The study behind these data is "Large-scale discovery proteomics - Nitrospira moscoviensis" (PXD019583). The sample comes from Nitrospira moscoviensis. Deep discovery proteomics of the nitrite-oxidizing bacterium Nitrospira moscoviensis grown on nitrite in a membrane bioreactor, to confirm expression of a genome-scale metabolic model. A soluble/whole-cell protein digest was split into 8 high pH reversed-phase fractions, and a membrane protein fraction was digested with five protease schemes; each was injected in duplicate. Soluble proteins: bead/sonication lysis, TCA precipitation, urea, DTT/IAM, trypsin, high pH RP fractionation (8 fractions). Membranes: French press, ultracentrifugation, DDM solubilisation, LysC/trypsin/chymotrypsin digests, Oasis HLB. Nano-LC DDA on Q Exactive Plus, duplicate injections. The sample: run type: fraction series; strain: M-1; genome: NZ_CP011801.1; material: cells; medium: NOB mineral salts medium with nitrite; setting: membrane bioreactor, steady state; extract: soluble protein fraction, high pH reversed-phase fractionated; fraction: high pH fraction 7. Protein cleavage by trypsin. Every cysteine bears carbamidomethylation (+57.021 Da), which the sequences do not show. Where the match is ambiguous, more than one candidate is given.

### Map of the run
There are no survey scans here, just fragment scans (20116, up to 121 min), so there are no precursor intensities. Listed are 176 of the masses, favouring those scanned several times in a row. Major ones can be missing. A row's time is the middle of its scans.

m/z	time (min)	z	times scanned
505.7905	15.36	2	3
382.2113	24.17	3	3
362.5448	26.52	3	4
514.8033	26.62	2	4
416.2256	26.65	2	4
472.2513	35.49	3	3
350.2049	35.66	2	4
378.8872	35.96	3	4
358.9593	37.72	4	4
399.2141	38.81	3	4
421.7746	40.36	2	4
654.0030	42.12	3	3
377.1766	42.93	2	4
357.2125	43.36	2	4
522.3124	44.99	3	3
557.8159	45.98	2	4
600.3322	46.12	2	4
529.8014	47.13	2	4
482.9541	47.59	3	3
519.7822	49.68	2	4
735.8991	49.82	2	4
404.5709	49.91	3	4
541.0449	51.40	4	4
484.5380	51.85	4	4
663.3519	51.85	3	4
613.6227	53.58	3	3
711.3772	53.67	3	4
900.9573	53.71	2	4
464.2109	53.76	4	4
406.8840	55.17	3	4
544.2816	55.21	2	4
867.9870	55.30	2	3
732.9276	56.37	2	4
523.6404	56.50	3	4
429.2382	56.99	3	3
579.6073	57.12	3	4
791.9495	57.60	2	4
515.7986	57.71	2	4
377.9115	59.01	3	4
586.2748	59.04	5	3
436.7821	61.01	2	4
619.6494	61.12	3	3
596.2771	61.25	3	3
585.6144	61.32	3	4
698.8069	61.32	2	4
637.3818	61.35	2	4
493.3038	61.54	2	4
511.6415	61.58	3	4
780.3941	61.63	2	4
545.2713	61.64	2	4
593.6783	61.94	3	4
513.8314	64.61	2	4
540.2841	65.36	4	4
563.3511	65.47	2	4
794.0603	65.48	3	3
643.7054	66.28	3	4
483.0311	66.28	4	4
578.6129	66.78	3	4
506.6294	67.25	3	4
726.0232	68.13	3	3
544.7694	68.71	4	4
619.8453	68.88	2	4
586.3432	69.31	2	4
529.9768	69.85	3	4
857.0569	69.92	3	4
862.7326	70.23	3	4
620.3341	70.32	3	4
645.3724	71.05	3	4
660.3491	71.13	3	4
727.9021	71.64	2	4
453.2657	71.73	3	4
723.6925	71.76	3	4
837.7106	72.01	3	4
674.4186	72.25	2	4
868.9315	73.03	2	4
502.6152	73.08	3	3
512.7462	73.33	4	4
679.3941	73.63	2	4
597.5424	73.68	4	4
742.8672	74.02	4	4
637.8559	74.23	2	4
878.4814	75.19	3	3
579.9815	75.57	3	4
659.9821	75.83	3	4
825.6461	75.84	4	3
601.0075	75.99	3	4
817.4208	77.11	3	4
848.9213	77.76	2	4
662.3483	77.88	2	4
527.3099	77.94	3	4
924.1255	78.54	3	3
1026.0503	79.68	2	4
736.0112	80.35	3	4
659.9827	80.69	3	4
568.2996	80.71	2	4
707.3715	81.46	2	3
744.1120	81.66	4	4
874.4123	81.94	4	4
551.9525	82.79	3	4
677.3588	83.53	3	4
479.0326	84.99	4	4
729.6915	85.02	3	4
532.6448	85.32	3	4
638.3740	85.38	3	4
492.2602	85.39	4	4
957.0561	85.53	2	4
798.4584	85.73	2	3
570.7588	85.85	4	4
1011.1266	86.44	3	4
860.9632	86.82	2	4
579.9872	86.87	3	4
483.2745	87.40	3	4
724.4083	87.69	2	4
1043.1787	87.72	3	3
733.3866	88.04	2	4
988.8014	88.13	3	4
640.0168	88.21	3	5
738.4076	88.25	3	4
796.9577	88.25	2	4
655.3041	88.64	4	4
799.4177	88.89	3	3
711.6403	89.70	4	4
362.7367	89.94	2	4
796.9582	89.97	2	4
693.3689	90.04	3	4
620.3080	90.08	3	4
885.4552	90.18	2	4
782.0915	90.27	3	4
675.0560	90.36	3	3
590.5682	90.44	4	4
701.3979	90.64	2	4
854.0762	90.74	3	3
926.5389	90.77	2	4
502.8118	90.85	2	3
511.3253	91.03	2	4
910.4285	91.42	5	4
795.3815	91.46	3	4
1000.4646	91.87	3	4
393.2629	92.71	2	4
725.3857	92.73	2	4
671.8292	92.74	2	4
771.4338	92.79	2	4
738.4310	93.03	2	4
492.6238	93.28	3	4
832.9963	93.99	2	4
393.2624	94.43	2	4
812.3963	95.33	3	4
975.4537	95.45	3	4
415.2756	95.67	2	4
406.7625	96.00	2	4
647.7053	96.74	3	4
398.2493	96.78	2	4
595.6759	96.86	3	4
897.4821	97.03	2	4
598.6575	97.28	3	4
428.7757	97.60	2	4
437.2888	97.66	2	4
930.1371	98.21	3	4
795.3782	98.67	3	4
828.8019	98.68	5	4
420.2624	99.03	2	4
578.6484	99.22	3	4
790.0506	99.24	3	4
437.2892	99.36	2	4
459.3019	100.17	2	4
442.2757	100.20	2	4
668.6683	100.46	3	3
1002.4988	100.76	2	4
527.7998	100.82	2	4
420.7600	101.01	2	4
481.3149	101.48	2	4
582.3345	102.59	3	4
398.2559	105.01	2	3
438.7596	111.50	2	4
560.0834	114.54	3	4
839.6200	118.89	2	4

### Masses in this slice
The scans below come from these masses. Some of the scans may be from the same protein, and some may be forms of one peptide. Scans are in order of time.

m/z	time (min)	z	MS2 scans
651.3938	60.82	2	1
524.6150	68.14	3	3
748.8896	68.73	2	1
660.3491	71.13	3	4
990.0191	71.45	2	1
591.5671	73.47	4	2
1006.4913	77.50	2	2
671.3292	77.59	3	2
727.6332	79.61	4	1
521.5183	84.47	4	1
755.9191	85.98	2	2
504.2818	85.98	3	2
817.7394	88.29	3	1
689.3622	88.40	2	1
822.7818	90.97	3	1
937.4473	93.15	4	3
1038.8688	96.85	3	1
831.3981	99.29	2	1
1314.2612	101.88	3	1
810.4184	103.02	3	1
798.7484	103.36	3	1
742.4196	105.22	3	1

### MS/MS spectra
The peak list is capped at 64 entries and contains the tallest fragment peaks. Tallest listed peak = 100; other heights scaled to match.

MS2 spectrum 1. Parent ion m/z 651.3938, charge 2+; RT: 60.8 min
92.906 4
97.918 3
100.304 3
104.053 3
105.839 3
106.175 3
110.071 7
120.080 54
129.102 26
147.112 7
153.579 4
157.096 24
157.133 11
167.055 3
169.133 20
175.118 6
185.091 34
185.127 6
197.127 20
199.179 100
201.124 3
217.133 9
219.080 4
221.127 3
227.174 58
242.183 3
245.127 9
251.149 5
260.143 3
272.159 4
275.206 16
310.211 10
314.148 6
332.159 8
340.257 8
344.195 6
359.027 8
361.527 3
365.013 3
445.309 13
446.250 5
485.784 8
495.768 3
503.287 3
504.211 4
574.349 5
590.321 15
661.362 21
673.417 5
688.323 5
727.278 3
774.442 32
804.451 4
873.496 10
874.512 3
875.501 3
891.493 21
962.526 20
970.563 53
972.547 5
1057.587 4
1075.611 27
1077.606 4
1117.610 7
Top hit: LILASMVEGIKK (prob. 99%)
Fragment matches:
immonium M	104.053
y1-H2O	129.102
y1	147.112
a2	199.179
b2	227.174
int LAS	272.159
y2	275.206
b3	340.257
y4	445.309
y8²⁺	446.250
y5	574.349
y6	673.417
y7	804.451
y8	891.493
y9	962.526
y10-H2O	1057.587
y10	1075.611
Probably co-isolated: SPFPVIASGGITR, 2+, precursor 651.36. Ions: y1 175.118, b2 185.091, b3 332.159, y5 503.287, y6 590.321, y7 661.362, y8 774.442, y10 970.563

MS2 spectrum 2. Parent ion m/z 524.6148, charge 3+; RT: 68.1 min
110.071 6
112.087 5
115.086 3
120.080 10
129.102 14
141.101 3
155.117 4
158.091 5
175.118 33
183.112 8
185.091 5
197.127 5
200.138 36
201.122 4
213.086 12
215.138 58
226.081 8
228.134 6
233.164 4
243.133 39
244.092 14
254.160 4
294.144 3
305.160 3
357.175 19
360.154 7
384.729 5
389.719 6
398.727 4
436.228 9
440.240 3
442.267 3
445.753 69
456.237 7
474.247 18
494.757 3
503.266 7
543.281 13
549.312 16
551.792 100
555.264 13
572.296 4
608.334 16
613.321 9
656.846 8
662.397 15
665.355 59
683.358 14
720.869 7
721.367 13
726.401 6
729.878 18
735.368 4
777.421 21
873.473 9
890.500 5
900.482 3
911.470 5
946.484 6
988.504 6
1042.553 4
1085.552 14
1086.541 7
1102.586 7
Top hit: LENIPDFIRPMAR (prob. 99%)
Fragment matches:
immonium R-NH3	112.087
immonium F	120.080
y1-NH3	158.091
y1	175.118
int PD-CO	185.091
int NI-CO	200.138
int PD	213.086
a2	215.138
int EN-H2O	226.081
int NI	228.134
b2	243.133
int EN	244.092
int RP	254.160
b3	357.175
int PDF	360.154
y7²⁺	445.753
y4-H2O	456.237
y4	474.247
y8-NH3²⁺	494.757
y8²⁺	503.266
y9-NH3²⁺	543.281
y9²⁺	551.792
y10²⁺	608.334
y5-NH3	613.321
y11-NH3²⁺	656.846
y11²⁺	665.355
y12-H2O²⁺	720.869
y12-NH3²⁺	721.367
y6-NH3	726.401
y12²⁺	729.878
y7-NH3	873.473
y7	890.500
y8-NH3	988.504
y9-NH3	1085.552
y9	1102.586

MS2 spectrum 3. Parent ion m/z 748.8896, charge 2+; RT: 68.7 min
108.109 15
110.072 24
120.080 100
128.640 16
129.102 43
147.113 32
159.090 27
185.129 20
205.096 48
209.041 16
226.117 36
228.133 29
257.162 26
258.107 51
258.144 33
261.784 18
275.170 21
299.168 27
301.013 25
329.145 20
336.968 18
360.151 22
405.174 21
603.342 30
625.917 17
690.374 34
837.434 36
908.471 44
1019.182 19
Top hit: FGEAALAFSAGSIQK (prob. 99%)
Fragment matches:
immonium F	120.080
y1-H2O	129.102
y1	147.113
int AL	185.129
b2	205.096
int GEA	258.107
y2-NH3	258.144
y2	275.170
int GEAA	329.145
b4	405.174
y6	603.342
y7	690.374
y8	837.434
y9	908.471

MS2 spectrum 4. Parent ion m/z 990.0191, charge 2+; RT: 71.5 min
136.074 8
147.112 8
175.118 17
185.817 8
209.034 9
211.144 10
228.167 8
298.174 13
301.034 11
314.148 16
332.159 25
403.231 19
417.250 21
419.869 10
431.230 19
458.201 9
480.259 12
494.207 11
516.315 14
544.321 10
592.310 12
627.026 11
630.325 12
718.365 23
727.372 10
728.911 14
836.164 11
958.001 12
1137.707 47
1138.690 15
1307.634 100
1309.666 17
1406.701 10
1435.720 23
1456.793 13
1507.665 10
Top hit: LPSFVKPMVQGSVEAYAR (prob. 90%)
Fragment matches:
immonium Y	136.074
y1	175.118
b2	211.144
b3	298.174
int PSF-H2O	314.148
int PSF	332.159
int PSFV	431.230
y4	480.259
a5	516.315
b5	544.321
y13²⁺	718.365
y12	1307.634
y13	1435.720

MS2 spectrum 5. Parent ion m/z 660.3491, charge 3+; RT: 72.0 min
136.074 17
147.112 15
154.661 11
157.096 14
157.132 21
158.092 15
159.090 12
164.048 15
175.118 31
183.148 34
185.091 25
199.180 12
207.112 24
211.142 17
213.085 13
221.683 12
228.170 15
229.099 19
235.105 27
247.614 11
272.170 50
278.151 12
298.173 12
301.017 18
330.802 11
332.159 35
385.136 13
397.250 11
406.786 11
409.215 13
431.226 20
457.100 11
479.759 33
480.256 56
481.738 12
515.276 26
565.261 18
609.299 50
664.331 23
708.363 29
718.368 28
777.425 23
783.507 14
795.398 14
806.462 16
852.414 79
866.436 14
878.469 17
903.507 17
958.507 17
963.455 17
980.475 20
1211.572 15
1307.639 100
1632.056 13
The same neutral mass as scan 4, at another charge. Shared peaks include that scan's b2, b3, y1, y4, y12 and y13²⁺.
Top hit: LPSFVKPMVQGSVEAYAR (prob. 99%)
Fragment matches:
immonium Y	136.074
int PS-CO	157.096
y1-NH3	158.092
y1	175.118
a2	183.148
int PS	185.091
int SF-CO	207.112
b2	211.142
int VK	228.170
int PM	229.099
int SF	235.105
b3	298.173
int PSF	332.159
y3	409.215
int PSFV	431.226
y4	480.256
y9-H2O²⁺	481.738
y5	609.299
y6	708.363
y13²⁺	718.368
y7	795.398
y8	852.414
y9-NH3	963.455
y9	980.475
y12	1307.639

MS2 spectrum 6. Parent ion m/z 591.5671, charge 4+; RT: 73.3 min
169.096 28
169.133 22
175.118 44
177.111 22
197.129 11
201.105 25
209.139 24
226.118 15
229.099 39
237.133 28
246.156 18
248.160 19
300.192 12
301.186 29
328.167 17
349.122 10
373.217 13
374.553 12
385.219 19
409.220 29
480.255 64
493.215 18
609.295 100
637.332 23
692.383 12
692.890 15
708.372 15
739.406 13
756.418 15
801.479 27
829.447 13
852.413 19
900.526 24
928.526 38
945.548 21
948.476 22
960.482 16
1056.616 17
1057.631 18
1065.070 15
Relative to scan 5, the neutral mass is about 384.21 Da heavier. Shared peaks include that scan's y1, y3, y4, y5, y6 and y8.
Top hit: LDRLPSFVKPMVQGSVEAYAR (prob. 99%)
Fragment matches:
y1	175.118
int PM-CO	201.105
int PM	229.099
y2	246.156
int PMV	328.167
b3	385.219
y3	409.220
y4	480.255
y5	609.295
b12²⁺	692.383
b12²⁺ M+1	692.890
y6	708.372
b13²⁺	756.418
b7	829.447
y8	852.413
a8	900.526
b8	928.526
b9	1056.616

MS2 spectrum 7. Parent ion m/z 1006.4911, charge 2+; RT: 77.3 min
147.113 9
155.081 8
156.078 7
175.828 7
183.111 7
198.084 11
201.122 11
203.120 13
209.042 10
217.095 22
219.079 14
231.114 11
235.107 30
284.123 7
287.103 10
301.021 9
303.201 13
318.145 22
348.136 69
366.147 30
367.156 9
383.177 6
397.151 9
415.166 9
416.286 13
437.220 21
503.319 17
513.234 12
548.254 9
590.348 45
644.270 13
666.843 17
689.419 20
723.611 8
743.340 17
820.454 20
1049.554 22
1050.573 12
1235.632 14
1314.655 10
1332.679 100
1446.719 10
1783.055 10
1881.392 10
Top hit: FSMVTNPGETQMVSSLGVK (prob. 99%)
Fragment matches:
y1	147.113
int PG	155.081
int VT-H2O	183.111
int VT	201.122
int MV-CO	203.120
b2-H2O	217.095
int SM	219.079
int MV	231.114
b2	235.107
int PGE	284.123
y3	303.201
int SMV	318.145
b3-H2O	348.136
b3	366.147
y4	416.286
y5	503.319
b5-H2O	548.254
y6	590.348
int PGETQM	644.270
y13²⁺	666.843
y7	689.419
y8	820.454
y10	1049.554
y12	1235.632
y13-H2O	1314.655
y13	1332.679
y14	1446.719

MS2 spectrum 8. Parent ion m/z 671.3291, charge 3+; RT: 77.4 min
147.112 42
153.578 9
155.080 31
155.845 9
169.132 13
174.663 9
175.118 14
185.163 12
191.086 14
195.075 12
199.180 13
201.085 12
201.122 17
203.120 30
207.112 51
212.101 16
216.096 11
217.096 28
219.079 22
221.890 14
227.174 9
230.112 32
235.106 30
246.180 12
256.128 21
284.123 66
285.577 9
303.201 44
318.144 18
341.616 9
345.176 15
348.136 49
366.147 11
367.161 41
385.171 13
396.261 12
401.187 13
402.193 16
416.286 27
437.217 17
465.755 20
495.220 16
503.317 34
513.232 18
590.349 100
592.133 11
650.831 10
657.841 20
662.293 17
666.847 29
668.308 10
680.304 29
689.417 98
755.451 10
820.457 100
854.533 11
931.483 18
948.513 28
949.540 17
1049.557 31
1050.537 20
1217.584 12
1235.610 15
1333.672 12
Same neutral mass as scan 7, at another charge and at about the same time. The peaks in common include scan 7's y3, y4, y5, y6, y7, y8, y10 and y13²⁺.
Top hit: FSMVTNPGETQMVSSLGVK (prob. 99%)
Fragment matches:
y1	147.112
int PG	155.080
int SM-CO	191.086
int VT	201.122
a2	207.112
int NP	212.101
int TN	216.096
b2-H2O	217.096
int SM	219.079
int TQ	230.112
b2	235.106
y2	246.180
int PGE	284.123
y3	303.201
int SSLG	345.176
b3-H2O	348.136
b3	366.147
int PGET	385.171
y4	416.286
y9-H2O²⁺	465.755
y5	503.317
int PGETQ	513.232
y6	590.349
y13-H2O²⁺	657.841
b6-H2O	662.293
y13²⁺	666.847
b6	680.304
y7	689.417
y8	820.457
y9-NH3	931.483
y9	948.513
y10	1049.557

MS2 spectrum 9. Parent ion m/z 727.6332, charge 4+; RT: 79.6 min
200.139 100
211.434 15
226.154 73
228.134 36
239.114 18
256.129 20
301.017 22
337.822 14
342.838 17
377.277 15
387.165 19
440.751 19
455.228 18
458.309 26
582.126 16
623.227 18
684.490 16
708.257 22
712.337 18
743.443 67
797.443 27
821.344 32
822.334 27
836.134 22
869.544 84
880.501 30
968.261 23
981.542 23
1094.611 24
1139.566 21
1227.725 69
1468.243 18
Top hit: YYDHELPVAPKPSAMILTHGLDAVIR selected as M+1 (prob. 90%)
Fragment matches:
int PSA	256.129
int PSAM	387.165
y8²⁺	440.751
y4	458.309
b5	708.257
y7	743.443
y15²⁺	797.443
b6	821.344
y8	880.501
y9	981.542
y10	1094.611

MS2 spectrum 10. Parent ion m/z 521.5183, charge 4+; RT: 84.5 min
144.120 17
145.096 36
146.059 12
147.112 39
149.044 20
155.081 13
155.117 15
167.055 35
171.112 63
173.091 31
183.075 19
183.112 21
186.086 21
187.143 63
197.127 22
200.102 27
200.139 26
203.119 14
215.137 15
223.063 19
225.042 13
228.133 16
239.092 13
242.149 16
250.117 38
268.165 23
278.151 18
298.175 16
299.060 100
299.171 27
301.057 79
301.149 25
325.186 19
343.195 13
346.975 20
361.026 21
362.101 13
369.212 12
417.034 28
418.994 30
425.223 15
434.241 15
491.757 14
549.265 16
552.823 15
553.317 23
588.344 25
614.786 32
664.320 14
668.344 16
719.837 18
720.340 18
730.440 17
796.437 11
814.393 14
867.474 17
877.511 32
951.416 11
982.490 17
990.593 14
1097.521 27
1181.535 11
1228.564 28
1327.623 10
Top hit: GLATITAQVMDDAKDKFMK (prob. 99%)
Fragment matches:
y1	147.112
b2	171.112
b3	242.149
y2	278.151
int AQV	299.171
int TAQ	301.149
b4-H2O	325.186
b4	343.195
int MDD	362.101
y3	425.223
y7²⁺	434.241
y8²⁺	491.757
y9²⁺	549.265
y4	553.317
y10²⁺	614.786
y11²⁺	664.320
y5	668.344
y12-NH3²⁺	719.837
y12-NH3²⁺ M+1	720.340
y6	796.437
y14²⁺	814.393
y7	867.474
y8	982.490
y9	1097.521
y10	1228.564
y11	1327.623

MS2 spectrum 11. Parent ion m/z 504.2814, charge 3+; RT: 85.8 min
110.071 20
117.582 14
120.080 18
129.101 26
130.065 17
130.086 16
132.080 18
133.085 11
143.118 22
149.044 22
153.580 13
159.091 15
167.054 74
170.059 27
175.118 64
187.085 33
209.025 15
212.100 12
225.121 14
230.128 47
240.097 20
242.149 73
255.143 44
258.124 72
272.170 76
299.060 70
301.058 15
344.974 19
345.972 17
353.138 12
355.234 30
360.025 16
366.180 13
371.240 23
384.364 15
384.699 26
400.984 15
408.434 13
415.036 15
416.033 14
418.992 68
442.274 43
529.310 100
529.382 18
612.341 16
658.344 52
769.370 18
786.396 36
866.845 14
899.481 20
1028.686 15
Top hit: AWIQLLQESAVPR (prob. 99%)
Fragment matches:
immonium W	159.091
y1	175.118
a2	230.128
int IQ	242.149
y2-NH3	255.143
b2	258.124
y2	272.170
int IQL	355.234
y3	371.240
y7-H2O²⁺	384.699
y4	442.274
y5	529.310
b5	612.341
y6	658.344
y7-NH3	769.370
y7	786.396
y8	899.481

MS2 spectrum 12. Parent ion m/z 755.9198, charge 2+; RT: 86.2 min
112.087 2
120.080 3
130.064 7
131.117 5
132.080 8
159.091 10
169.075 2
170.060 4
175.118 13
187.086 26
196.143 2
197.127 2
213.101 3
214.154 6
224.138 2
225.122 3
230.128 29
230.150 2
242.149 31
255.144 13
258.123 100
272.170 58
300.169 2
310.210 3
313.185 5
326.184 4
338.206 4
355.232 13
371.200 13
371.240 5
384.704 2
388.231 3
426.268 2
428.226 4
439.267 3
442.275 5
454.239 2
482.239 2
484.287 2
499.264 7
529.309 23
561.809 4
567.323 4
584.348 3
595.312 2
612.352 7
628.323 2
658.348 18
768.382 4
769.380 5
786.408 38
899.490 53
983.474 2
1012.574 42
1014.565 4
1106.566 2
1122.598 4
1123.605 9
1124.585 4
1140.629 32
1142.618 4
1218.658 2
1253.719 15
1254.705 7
The same neutral mass as scan 11, in a different charge state and at about the same time. Shared peaks include that scan's y1, y2, y3, y4, y5, y6, y7 and y8.
Top hit: AWIQLLQESAVPR (prob. 98%)
Fragment matches:
immonium R-NH3	112.087
immonium W	159.091
y1	175.118
int VP	197.127
int IQ-CO	214.154
a2	230.128
int IQ	242.149
y2-NH3	255.144
b2	258.123
y2	272.170
int WI	300.169
int IQL	355.232
y3	371.240
y7-H2O²⁺	384.704
int WIQ	428.226
y4	442.275
b4-NH3	482.239
b4	499.264
y5	529.309
y10-H2O²⁺	561.809
a5	584.348
b5	612.352
y6	658.348
y7-NH3	769.380
y7	786.408
y8	899.490
y9	1012.574
b10-H2O	1122.598
y10-NH3	1123.605
y10	1140.629
y11	1253.719

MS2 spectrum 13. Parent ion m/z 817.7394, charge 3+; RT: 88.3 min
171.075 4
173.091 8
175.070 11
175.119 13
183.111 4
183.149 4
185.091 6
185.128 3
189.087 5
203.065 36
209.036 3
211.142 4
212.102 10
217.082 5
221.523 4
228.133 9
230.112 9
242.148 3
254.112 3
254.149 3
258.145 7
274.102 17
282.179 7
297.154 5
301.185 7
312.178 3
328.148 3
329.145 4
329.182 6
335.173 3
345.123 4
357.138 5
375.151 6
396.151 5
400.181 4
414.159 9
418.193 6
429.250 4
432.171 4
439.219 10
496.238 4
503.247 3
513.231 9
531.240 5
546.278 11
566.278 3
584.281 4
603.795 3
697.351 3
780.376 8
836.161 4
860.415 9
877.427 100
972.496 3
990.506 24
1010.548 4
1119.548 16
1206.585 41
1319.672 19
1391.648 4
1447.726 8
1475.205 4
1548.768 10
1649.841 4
Top hit: SDATGVALSTTQLSELPSFSFHR (prob. 99%)
Fragment matches:
int ST-H2O	171.075
int AT	173.091
a2	175.070
y1	175.119
int LP-CO	183.149
int PS	185.091
int AL	185.128
int ST	189.087
b2	203.065
int LP	211.142
int TQ-H2O	212.102
int SE	217.082
int GVA	228.133
int TQ	230.112
int QL	242.148
int TGV	258.145
b3	274.102
y2	312.178
int QLS	329.182
b4-H2O	357.138
b4	375.151
b5-H2O	414.159
int STTQ	418.193
b5	432.171
y7²⁺	439.219
a6	503.247
b6-H2O	513.231
b6	531.240
y4	546.278
y10²⁺	603.795
b8-H2O	697.351
y6	780.376
y7	877.427
y8-H2O	972.496
y8	990.506
y9	1119.548
y10	1206.585
y11	1319.672
y12	1447.726
y13	1548.768
y14	1649.841

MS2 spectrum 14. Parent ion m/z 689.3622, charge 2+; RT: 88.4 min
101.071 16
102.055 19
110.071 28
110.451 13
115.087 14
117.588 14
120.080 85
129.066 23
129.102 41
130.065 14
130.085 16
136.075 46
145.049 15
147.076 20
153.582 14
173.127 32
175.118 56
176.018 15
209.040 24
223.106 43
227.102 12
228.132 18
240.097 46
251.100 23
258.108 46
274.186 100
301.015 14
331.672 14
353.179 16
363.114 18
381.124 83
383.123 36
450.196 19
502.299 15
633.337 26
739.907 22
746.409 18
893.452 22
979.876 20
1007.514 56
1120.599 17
Top hit: EQLGGFLMLDVR (prob. 99%)
Fragment matches:
immonium Q	101.071
a1	102.055
immonium F	120.080
y1	175.118
int LGG	228.132
b2-H2O	240.097
b2	258.108
y2	274.186
b3-H2O	353.179
y4	502.299
y5	633.337
y6	746.409
y9	1007.514
y10	1120.599

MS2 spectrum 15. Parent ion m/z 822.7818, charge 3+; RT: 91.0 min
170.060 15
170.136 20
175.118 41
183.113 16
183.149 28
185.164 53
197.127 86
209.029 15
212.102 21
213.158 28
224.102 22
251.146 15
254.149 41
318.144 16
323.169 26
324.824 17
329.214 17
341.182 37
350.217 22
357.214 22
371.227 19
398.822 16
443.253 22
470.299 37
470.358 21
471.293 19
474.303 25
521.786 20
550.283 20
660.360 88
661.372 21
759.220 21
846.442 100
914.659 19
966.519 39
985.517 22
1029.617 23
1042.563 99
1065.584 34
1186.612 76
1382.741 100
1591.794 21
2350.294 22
Top hit: LVSGLVGEAGTVPVGSPVWGETVVR selected as M+1 (prob. 90%)
Fragment matches:
y1	175.118
a2	185.164
int VP	197.127
b2	213.158
int PVG	254.149
a4	329.214
int PVGS	341.182
b4	357.214
b5	470.299
y4	474.303
y9²⁺	521.786
y6	660.360
y7	846.442
b11-H2O	966.519
y9	1042.563
b12-H2O	1065.584
y11	1186.612
y13	1382.741

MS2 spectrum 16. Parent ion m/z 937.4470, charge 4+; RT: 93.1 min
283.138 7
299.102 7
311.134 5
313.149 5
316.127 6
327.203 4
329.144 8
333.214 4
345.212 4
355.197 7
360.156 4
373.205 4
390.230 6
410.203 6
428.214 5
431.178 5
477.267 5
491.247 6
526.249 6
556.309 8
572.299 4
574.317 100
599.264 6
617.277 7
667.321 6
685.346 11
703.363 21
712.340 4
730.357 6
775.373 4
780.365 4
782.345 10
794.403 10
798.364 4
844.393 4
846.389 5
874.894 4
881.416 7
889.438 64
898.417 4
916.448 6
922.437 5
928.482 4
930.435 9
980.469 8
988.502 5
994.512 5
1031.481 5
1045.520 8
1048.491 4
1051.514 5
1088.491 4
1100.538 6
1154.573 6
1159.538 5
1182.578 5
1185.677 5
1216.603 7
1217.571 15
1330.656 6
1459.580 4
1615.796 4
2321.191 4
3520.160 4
Top hit: not identified

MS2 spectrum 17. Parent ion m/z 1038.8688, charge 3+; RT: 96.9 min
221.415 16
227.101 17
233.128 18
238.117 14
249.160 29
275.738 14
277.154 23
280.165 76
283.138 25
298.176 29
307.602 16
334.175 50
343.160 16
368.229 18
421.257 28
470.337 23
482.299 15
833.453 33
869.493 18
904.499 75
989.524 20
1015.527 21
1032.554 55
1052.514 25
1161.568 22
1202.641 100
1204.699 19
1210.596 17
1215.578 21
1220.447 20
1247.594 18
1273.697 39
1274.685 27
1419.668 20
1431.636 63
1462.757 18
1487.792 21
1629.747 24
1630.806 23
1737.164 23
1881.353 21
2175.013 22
Top hit: IPIAHADGNYYTDPVTLAGLQANAQVVFR (prob. 90%)
Fragment matches:
int PVT-H2O	280.165
int PVT	298.176
y3	421.257
int PVTLA	482.299
y7	833.453
y8	904.499
y9-NH3	1015.527
y9	1032.554
b10	1052.514
b11	1215.578
y12	1273.697
b13	1431.636

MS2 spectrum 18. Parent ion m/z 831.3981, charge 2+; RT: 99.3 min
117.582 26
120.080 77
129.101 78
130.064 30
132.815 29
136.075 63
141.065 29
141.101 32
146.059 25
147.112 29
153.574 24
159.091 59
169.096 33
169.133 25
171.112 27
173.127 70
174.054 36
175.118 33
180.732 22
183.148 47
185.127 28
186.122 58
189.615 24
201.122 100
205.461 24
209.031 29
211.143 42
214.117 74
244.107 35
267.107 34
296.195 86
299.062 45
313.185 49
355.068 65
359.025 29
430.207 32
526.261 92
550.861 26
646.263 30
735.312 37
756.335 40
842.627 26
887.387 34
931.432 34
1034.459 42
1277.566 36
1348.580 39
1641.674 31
Top hit: LSIAGWFMTEHGEAL (prob. 90%)
Fragment matches:
immonium F	120.080
immonium W	159.091
a2	173.127
y2-H2O	185.127
b2	201.122
b3-H2O	296.195
y5	526.261
y8	887.387
y9	1034.459
y11	1277.566
y12	1348.580

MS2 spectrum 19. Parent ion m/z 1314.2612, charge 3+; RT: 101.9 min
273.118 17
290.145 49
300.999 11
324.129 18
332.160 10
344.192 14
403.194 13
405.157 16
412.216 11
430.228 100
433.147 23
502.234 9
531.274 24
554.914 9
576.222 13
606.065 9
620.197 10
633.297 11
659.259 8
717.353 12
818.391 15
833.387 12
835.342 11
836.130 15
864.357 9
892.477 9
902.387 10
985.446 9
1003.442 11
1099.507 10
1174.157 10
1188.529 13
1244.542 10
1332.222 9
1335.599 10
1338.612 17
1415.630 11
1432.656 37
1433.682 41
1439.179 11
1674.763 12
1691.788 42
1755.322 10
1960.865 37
Top hit: TGGGCPFSAMVAEMGLATGGKPGN[Deamidated]GTTPGPSEFTWTPDAK (prob. 90%)
Fragment matches:
b4	273.118
int PFS	332.160
int TGGK	344.192
int PFSA	403.194
int CPF	405.157
y4-H2O	412.216
y4	430.228
b5	433.147
y5	531.274
b7-H2O	659.259
y6	717.353
y7	818.391
b9	835.342
y12	1335.599
y27²⁺	1338.612
y13-NH3	1415.630
y13	1432.656
y16-NH3	1674.763
y16	1691.788
y19	1960.865

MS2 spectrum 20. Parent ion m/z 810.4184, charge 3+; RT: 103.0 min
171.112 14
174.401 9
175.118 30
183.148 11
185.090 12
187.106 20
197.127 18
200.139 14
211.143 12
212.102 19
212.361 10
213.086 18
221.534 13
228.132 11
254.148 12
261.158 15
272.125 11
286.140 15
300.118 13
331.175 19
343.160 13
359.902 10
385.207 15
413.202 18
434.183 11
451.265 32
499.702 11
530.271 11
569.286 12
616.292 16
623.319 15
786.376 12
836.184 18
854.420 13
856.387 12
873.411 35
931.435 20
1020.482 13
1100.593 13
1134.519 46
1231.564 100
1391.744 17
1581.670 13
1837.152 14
Top hit: ETSLVGLDGVILPGGFSYGDYLR selected as M+1 (prob. 90%)
Fragment matches:
int GL	171.112
y1	175.118
int LP-CO	183.148
int LP	211.143
int PGG	212.102
b2-H2O	213.086
int DGV	272.125
int GLD	286.140
b3-H2O	300.118
int GLDG	343.160
int VGLD	385.207
b4-H2O	413.202
y3	451.265
b6-H2O	569.286
y11²⁺	616.292
y5	623.319
y6	786.376
b9-H2O	854.420
y7-NH3	856.387
y7	873.411
y8	1020.482
y10	1134.519
y11	1231.564

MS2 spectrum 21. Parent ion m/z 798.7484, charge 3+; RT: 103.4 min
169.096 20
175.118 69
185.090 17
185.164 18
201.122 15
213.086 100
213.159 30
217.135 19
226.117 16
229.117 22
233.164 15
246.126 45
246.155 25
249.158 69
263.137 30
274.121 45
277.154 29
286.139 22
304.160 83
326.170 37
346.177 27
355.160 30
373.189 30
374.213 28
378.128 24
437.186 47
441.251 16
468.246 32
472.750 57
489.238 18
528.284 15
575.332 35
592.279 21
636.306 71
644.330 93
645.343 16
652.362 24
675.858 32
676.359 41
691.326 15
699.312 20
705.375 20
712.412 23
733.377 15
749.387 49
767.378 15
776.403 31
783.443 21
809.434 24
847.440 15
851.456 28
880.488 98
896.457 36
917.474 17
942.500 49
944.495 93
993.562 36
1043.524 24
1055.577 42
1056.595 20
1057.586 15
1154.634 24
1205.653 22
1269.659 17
Top hit: YLCLVYVEEAVLNAIPKDER (prob. 90%)
Fragment matches:
y1	175.118
a2	249.158
b2	277.154
y2	304.160
int CLV	373.189
b3	437.186
y5	644.330
y13-H2O²⁺	733.377
y8	942.500
y9	1055.577
y10	1154.634

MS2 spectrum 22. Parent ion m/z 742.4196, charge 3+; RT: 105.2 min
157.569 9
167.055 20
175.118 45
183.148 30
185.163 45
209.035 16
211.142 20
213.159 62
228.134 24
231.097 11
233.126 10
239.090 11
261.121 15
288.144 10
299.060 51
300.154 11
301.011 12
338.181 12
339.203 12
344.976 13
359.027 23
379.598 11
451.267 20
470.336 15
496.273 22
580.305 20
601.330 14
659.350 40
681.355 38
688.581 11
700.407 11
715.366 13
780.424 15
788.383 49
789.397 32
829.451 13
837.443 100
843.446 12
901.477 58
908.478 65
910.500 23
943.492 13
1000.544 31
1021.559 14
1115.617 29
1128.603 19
Top hit: VLLPILGDLYGAVLENQEIR (prob. 90%)
Fragment matches:
y1	175.118
a2	185.163
b2	213.159
int GAV	228.134
int PILGD	496.273
y5	659.350
y6	788.383
y7	901.477
y8	1000.544
y10	1128.603

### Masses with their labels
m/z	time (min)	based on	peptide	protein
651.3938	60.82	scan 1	LILASMVEGIKK	purQ
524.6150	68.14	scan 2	LENIPDFIRPMAR	Light-independent protochlorophyllide reductase subunit B-like C-terminal domain-containing protein (A0A0K2G743)
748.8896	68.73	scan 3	FGEAALAFSAGSIQK	OmpA-like domain-containing protein (A0A0K2G6X2)
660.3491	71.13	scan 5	LPSFVKPMVQGSVEAYAR	Light-independent protochlorophyllide reductase subunit B-like C-terminal domain-containing protein (A0A0K2G743)
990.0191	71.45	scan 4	LPSFVKPMVQGSVEAYAR	Light-independent protochlorophyllide reductase subunit B-like C-terminal domain-containing protein (A0A0K2G743)
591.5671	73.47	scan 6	LDRLPSFVKPMVQGSVEAYAR	Light-independent protochlorophyllide reductase subunit B-like C-terminal domain-containing protein (A0A0K2G743)
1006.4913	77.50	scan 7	FSMVTNPGETQMVSSLGVK	Light-independent protochlorophyllide reductase subunit B-like C-terminal domain-containing protein (A0A0K2G743)
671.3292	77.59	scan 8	FSMVTNPGETQMVSSLGVK	Light-independent protochlorophyllide reductase subunit B-like C-terminal domain-containing protein (A0A0K2G743)
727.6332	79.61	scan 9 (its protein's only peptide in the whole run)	YYDHELPVAPKPSAMILTHGLDAVIR selected as M+1	Malto-oligosyltrehalose synthase (A0A0K2GH20) (rests on one peptide)
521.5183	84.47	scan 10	GLATITAQVMDDAKDKFMK	Light-independent protochlorophyllide reductase subunit B-like C-terminal domain-containing protein (A0A0K2G743)
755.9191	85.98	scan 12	AWIQLLQESAVPR	Outer membrane lipoprotein BamD-like domain-containing protein (A0A0K2GDF4)
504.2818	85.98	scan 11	AWIQLLQESAVPR	Outer membrane lipoprotein BamD-like domain-containing protein (A0A0K2GDF4)
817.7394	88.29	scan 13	SDATGVALSTTQLSELPSFSFHR	Fe2OG dioxygenase domain-containing protein (A0A0K2GGJ4)
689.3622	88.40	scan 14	EQLGGFLMLDVR	YCII-related domain-containing protein (A0A0K2G7F8)
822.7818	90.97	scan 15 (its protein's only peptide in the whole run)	LVSGLVGEAGTVPVGSPVWGETVVR selected as M+1	Malto-oligosyltrehalose synthase (A0A0K2GH20) (rests on one peptide)
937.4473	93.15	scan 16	unknown	-
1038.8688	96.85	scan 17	IPIAHADGNYYTDPVTLAGLQANAQVVFR	purQ
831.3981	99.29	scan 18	LSIAGWFMTEHGEAL	Fe2OG dioxygenase domain-containing protein (A0A0K2GGJ4)
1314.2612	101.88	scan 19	TGGGCPFSAMVAEMGLATGGKPGN[Deamidated]GTTPGPSEFTWTPDAK	Light-independent protochlorophyllide reductase subunit B-like C-terminal domain-containing protein (A0A0K2G743)
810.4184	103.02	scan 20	ETSLVGLDGVILPGGFSYGDYLR selected as M+1	purQ
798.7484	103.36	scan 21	YLCLVYVEEAVLNAIPKDER	YCII-related domain-containing protein (A0A0K2G7F8)
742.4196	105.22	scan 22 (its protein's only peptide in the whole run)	VLLPILGDLYGAVLENQEIR	Malto-oligosyltrehalose synthase (A0A0K2GH20) (rests on one peptide)

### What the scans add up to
- Scans 1, 17 and 20: 3 peptides of Phosphoribosylformylglycinamidine synthase subunit PurQ (purQ, A0A0K2G9V6). These scans cover residues 36-58, 138-166 and 219-230 of its 239 residues.
- Scans 2, 4, 5, 6, 7, 8, 10 and 19: 6 peptides of Light-independent protochlorophyllide reductase subunit B-like C-terminal domain-containing protein (NITMOv2_0340, A0A0K2G743). These scans cover residues 38-56, 112-151, 154-174, 207-219 and 230-248 of its 250 residues.
- Scans 9, 15 and 22: 3 peptides of Malto-oligosyltrehalose synthase (NITMOv2_3876, A0A0K2GH20). These scans cover residues 140-159, 171-196 and 891-915 of its 964 residues.
- Scans 13 and 18: 2 peptides of Fe2OG dioxygenase domain-containing protein (NITMOv2_3669, A0A0K2GGJ4). These scans cover residues 2-24 and 213-227 of its 227 residues.
- Scans 14 and 21: 2 peptides of YCII-related domain-containing protein (NITMOv2_0457, A0A0K2G7F8). These scans cover residues 3-22 and 76-87 of its 119 residues.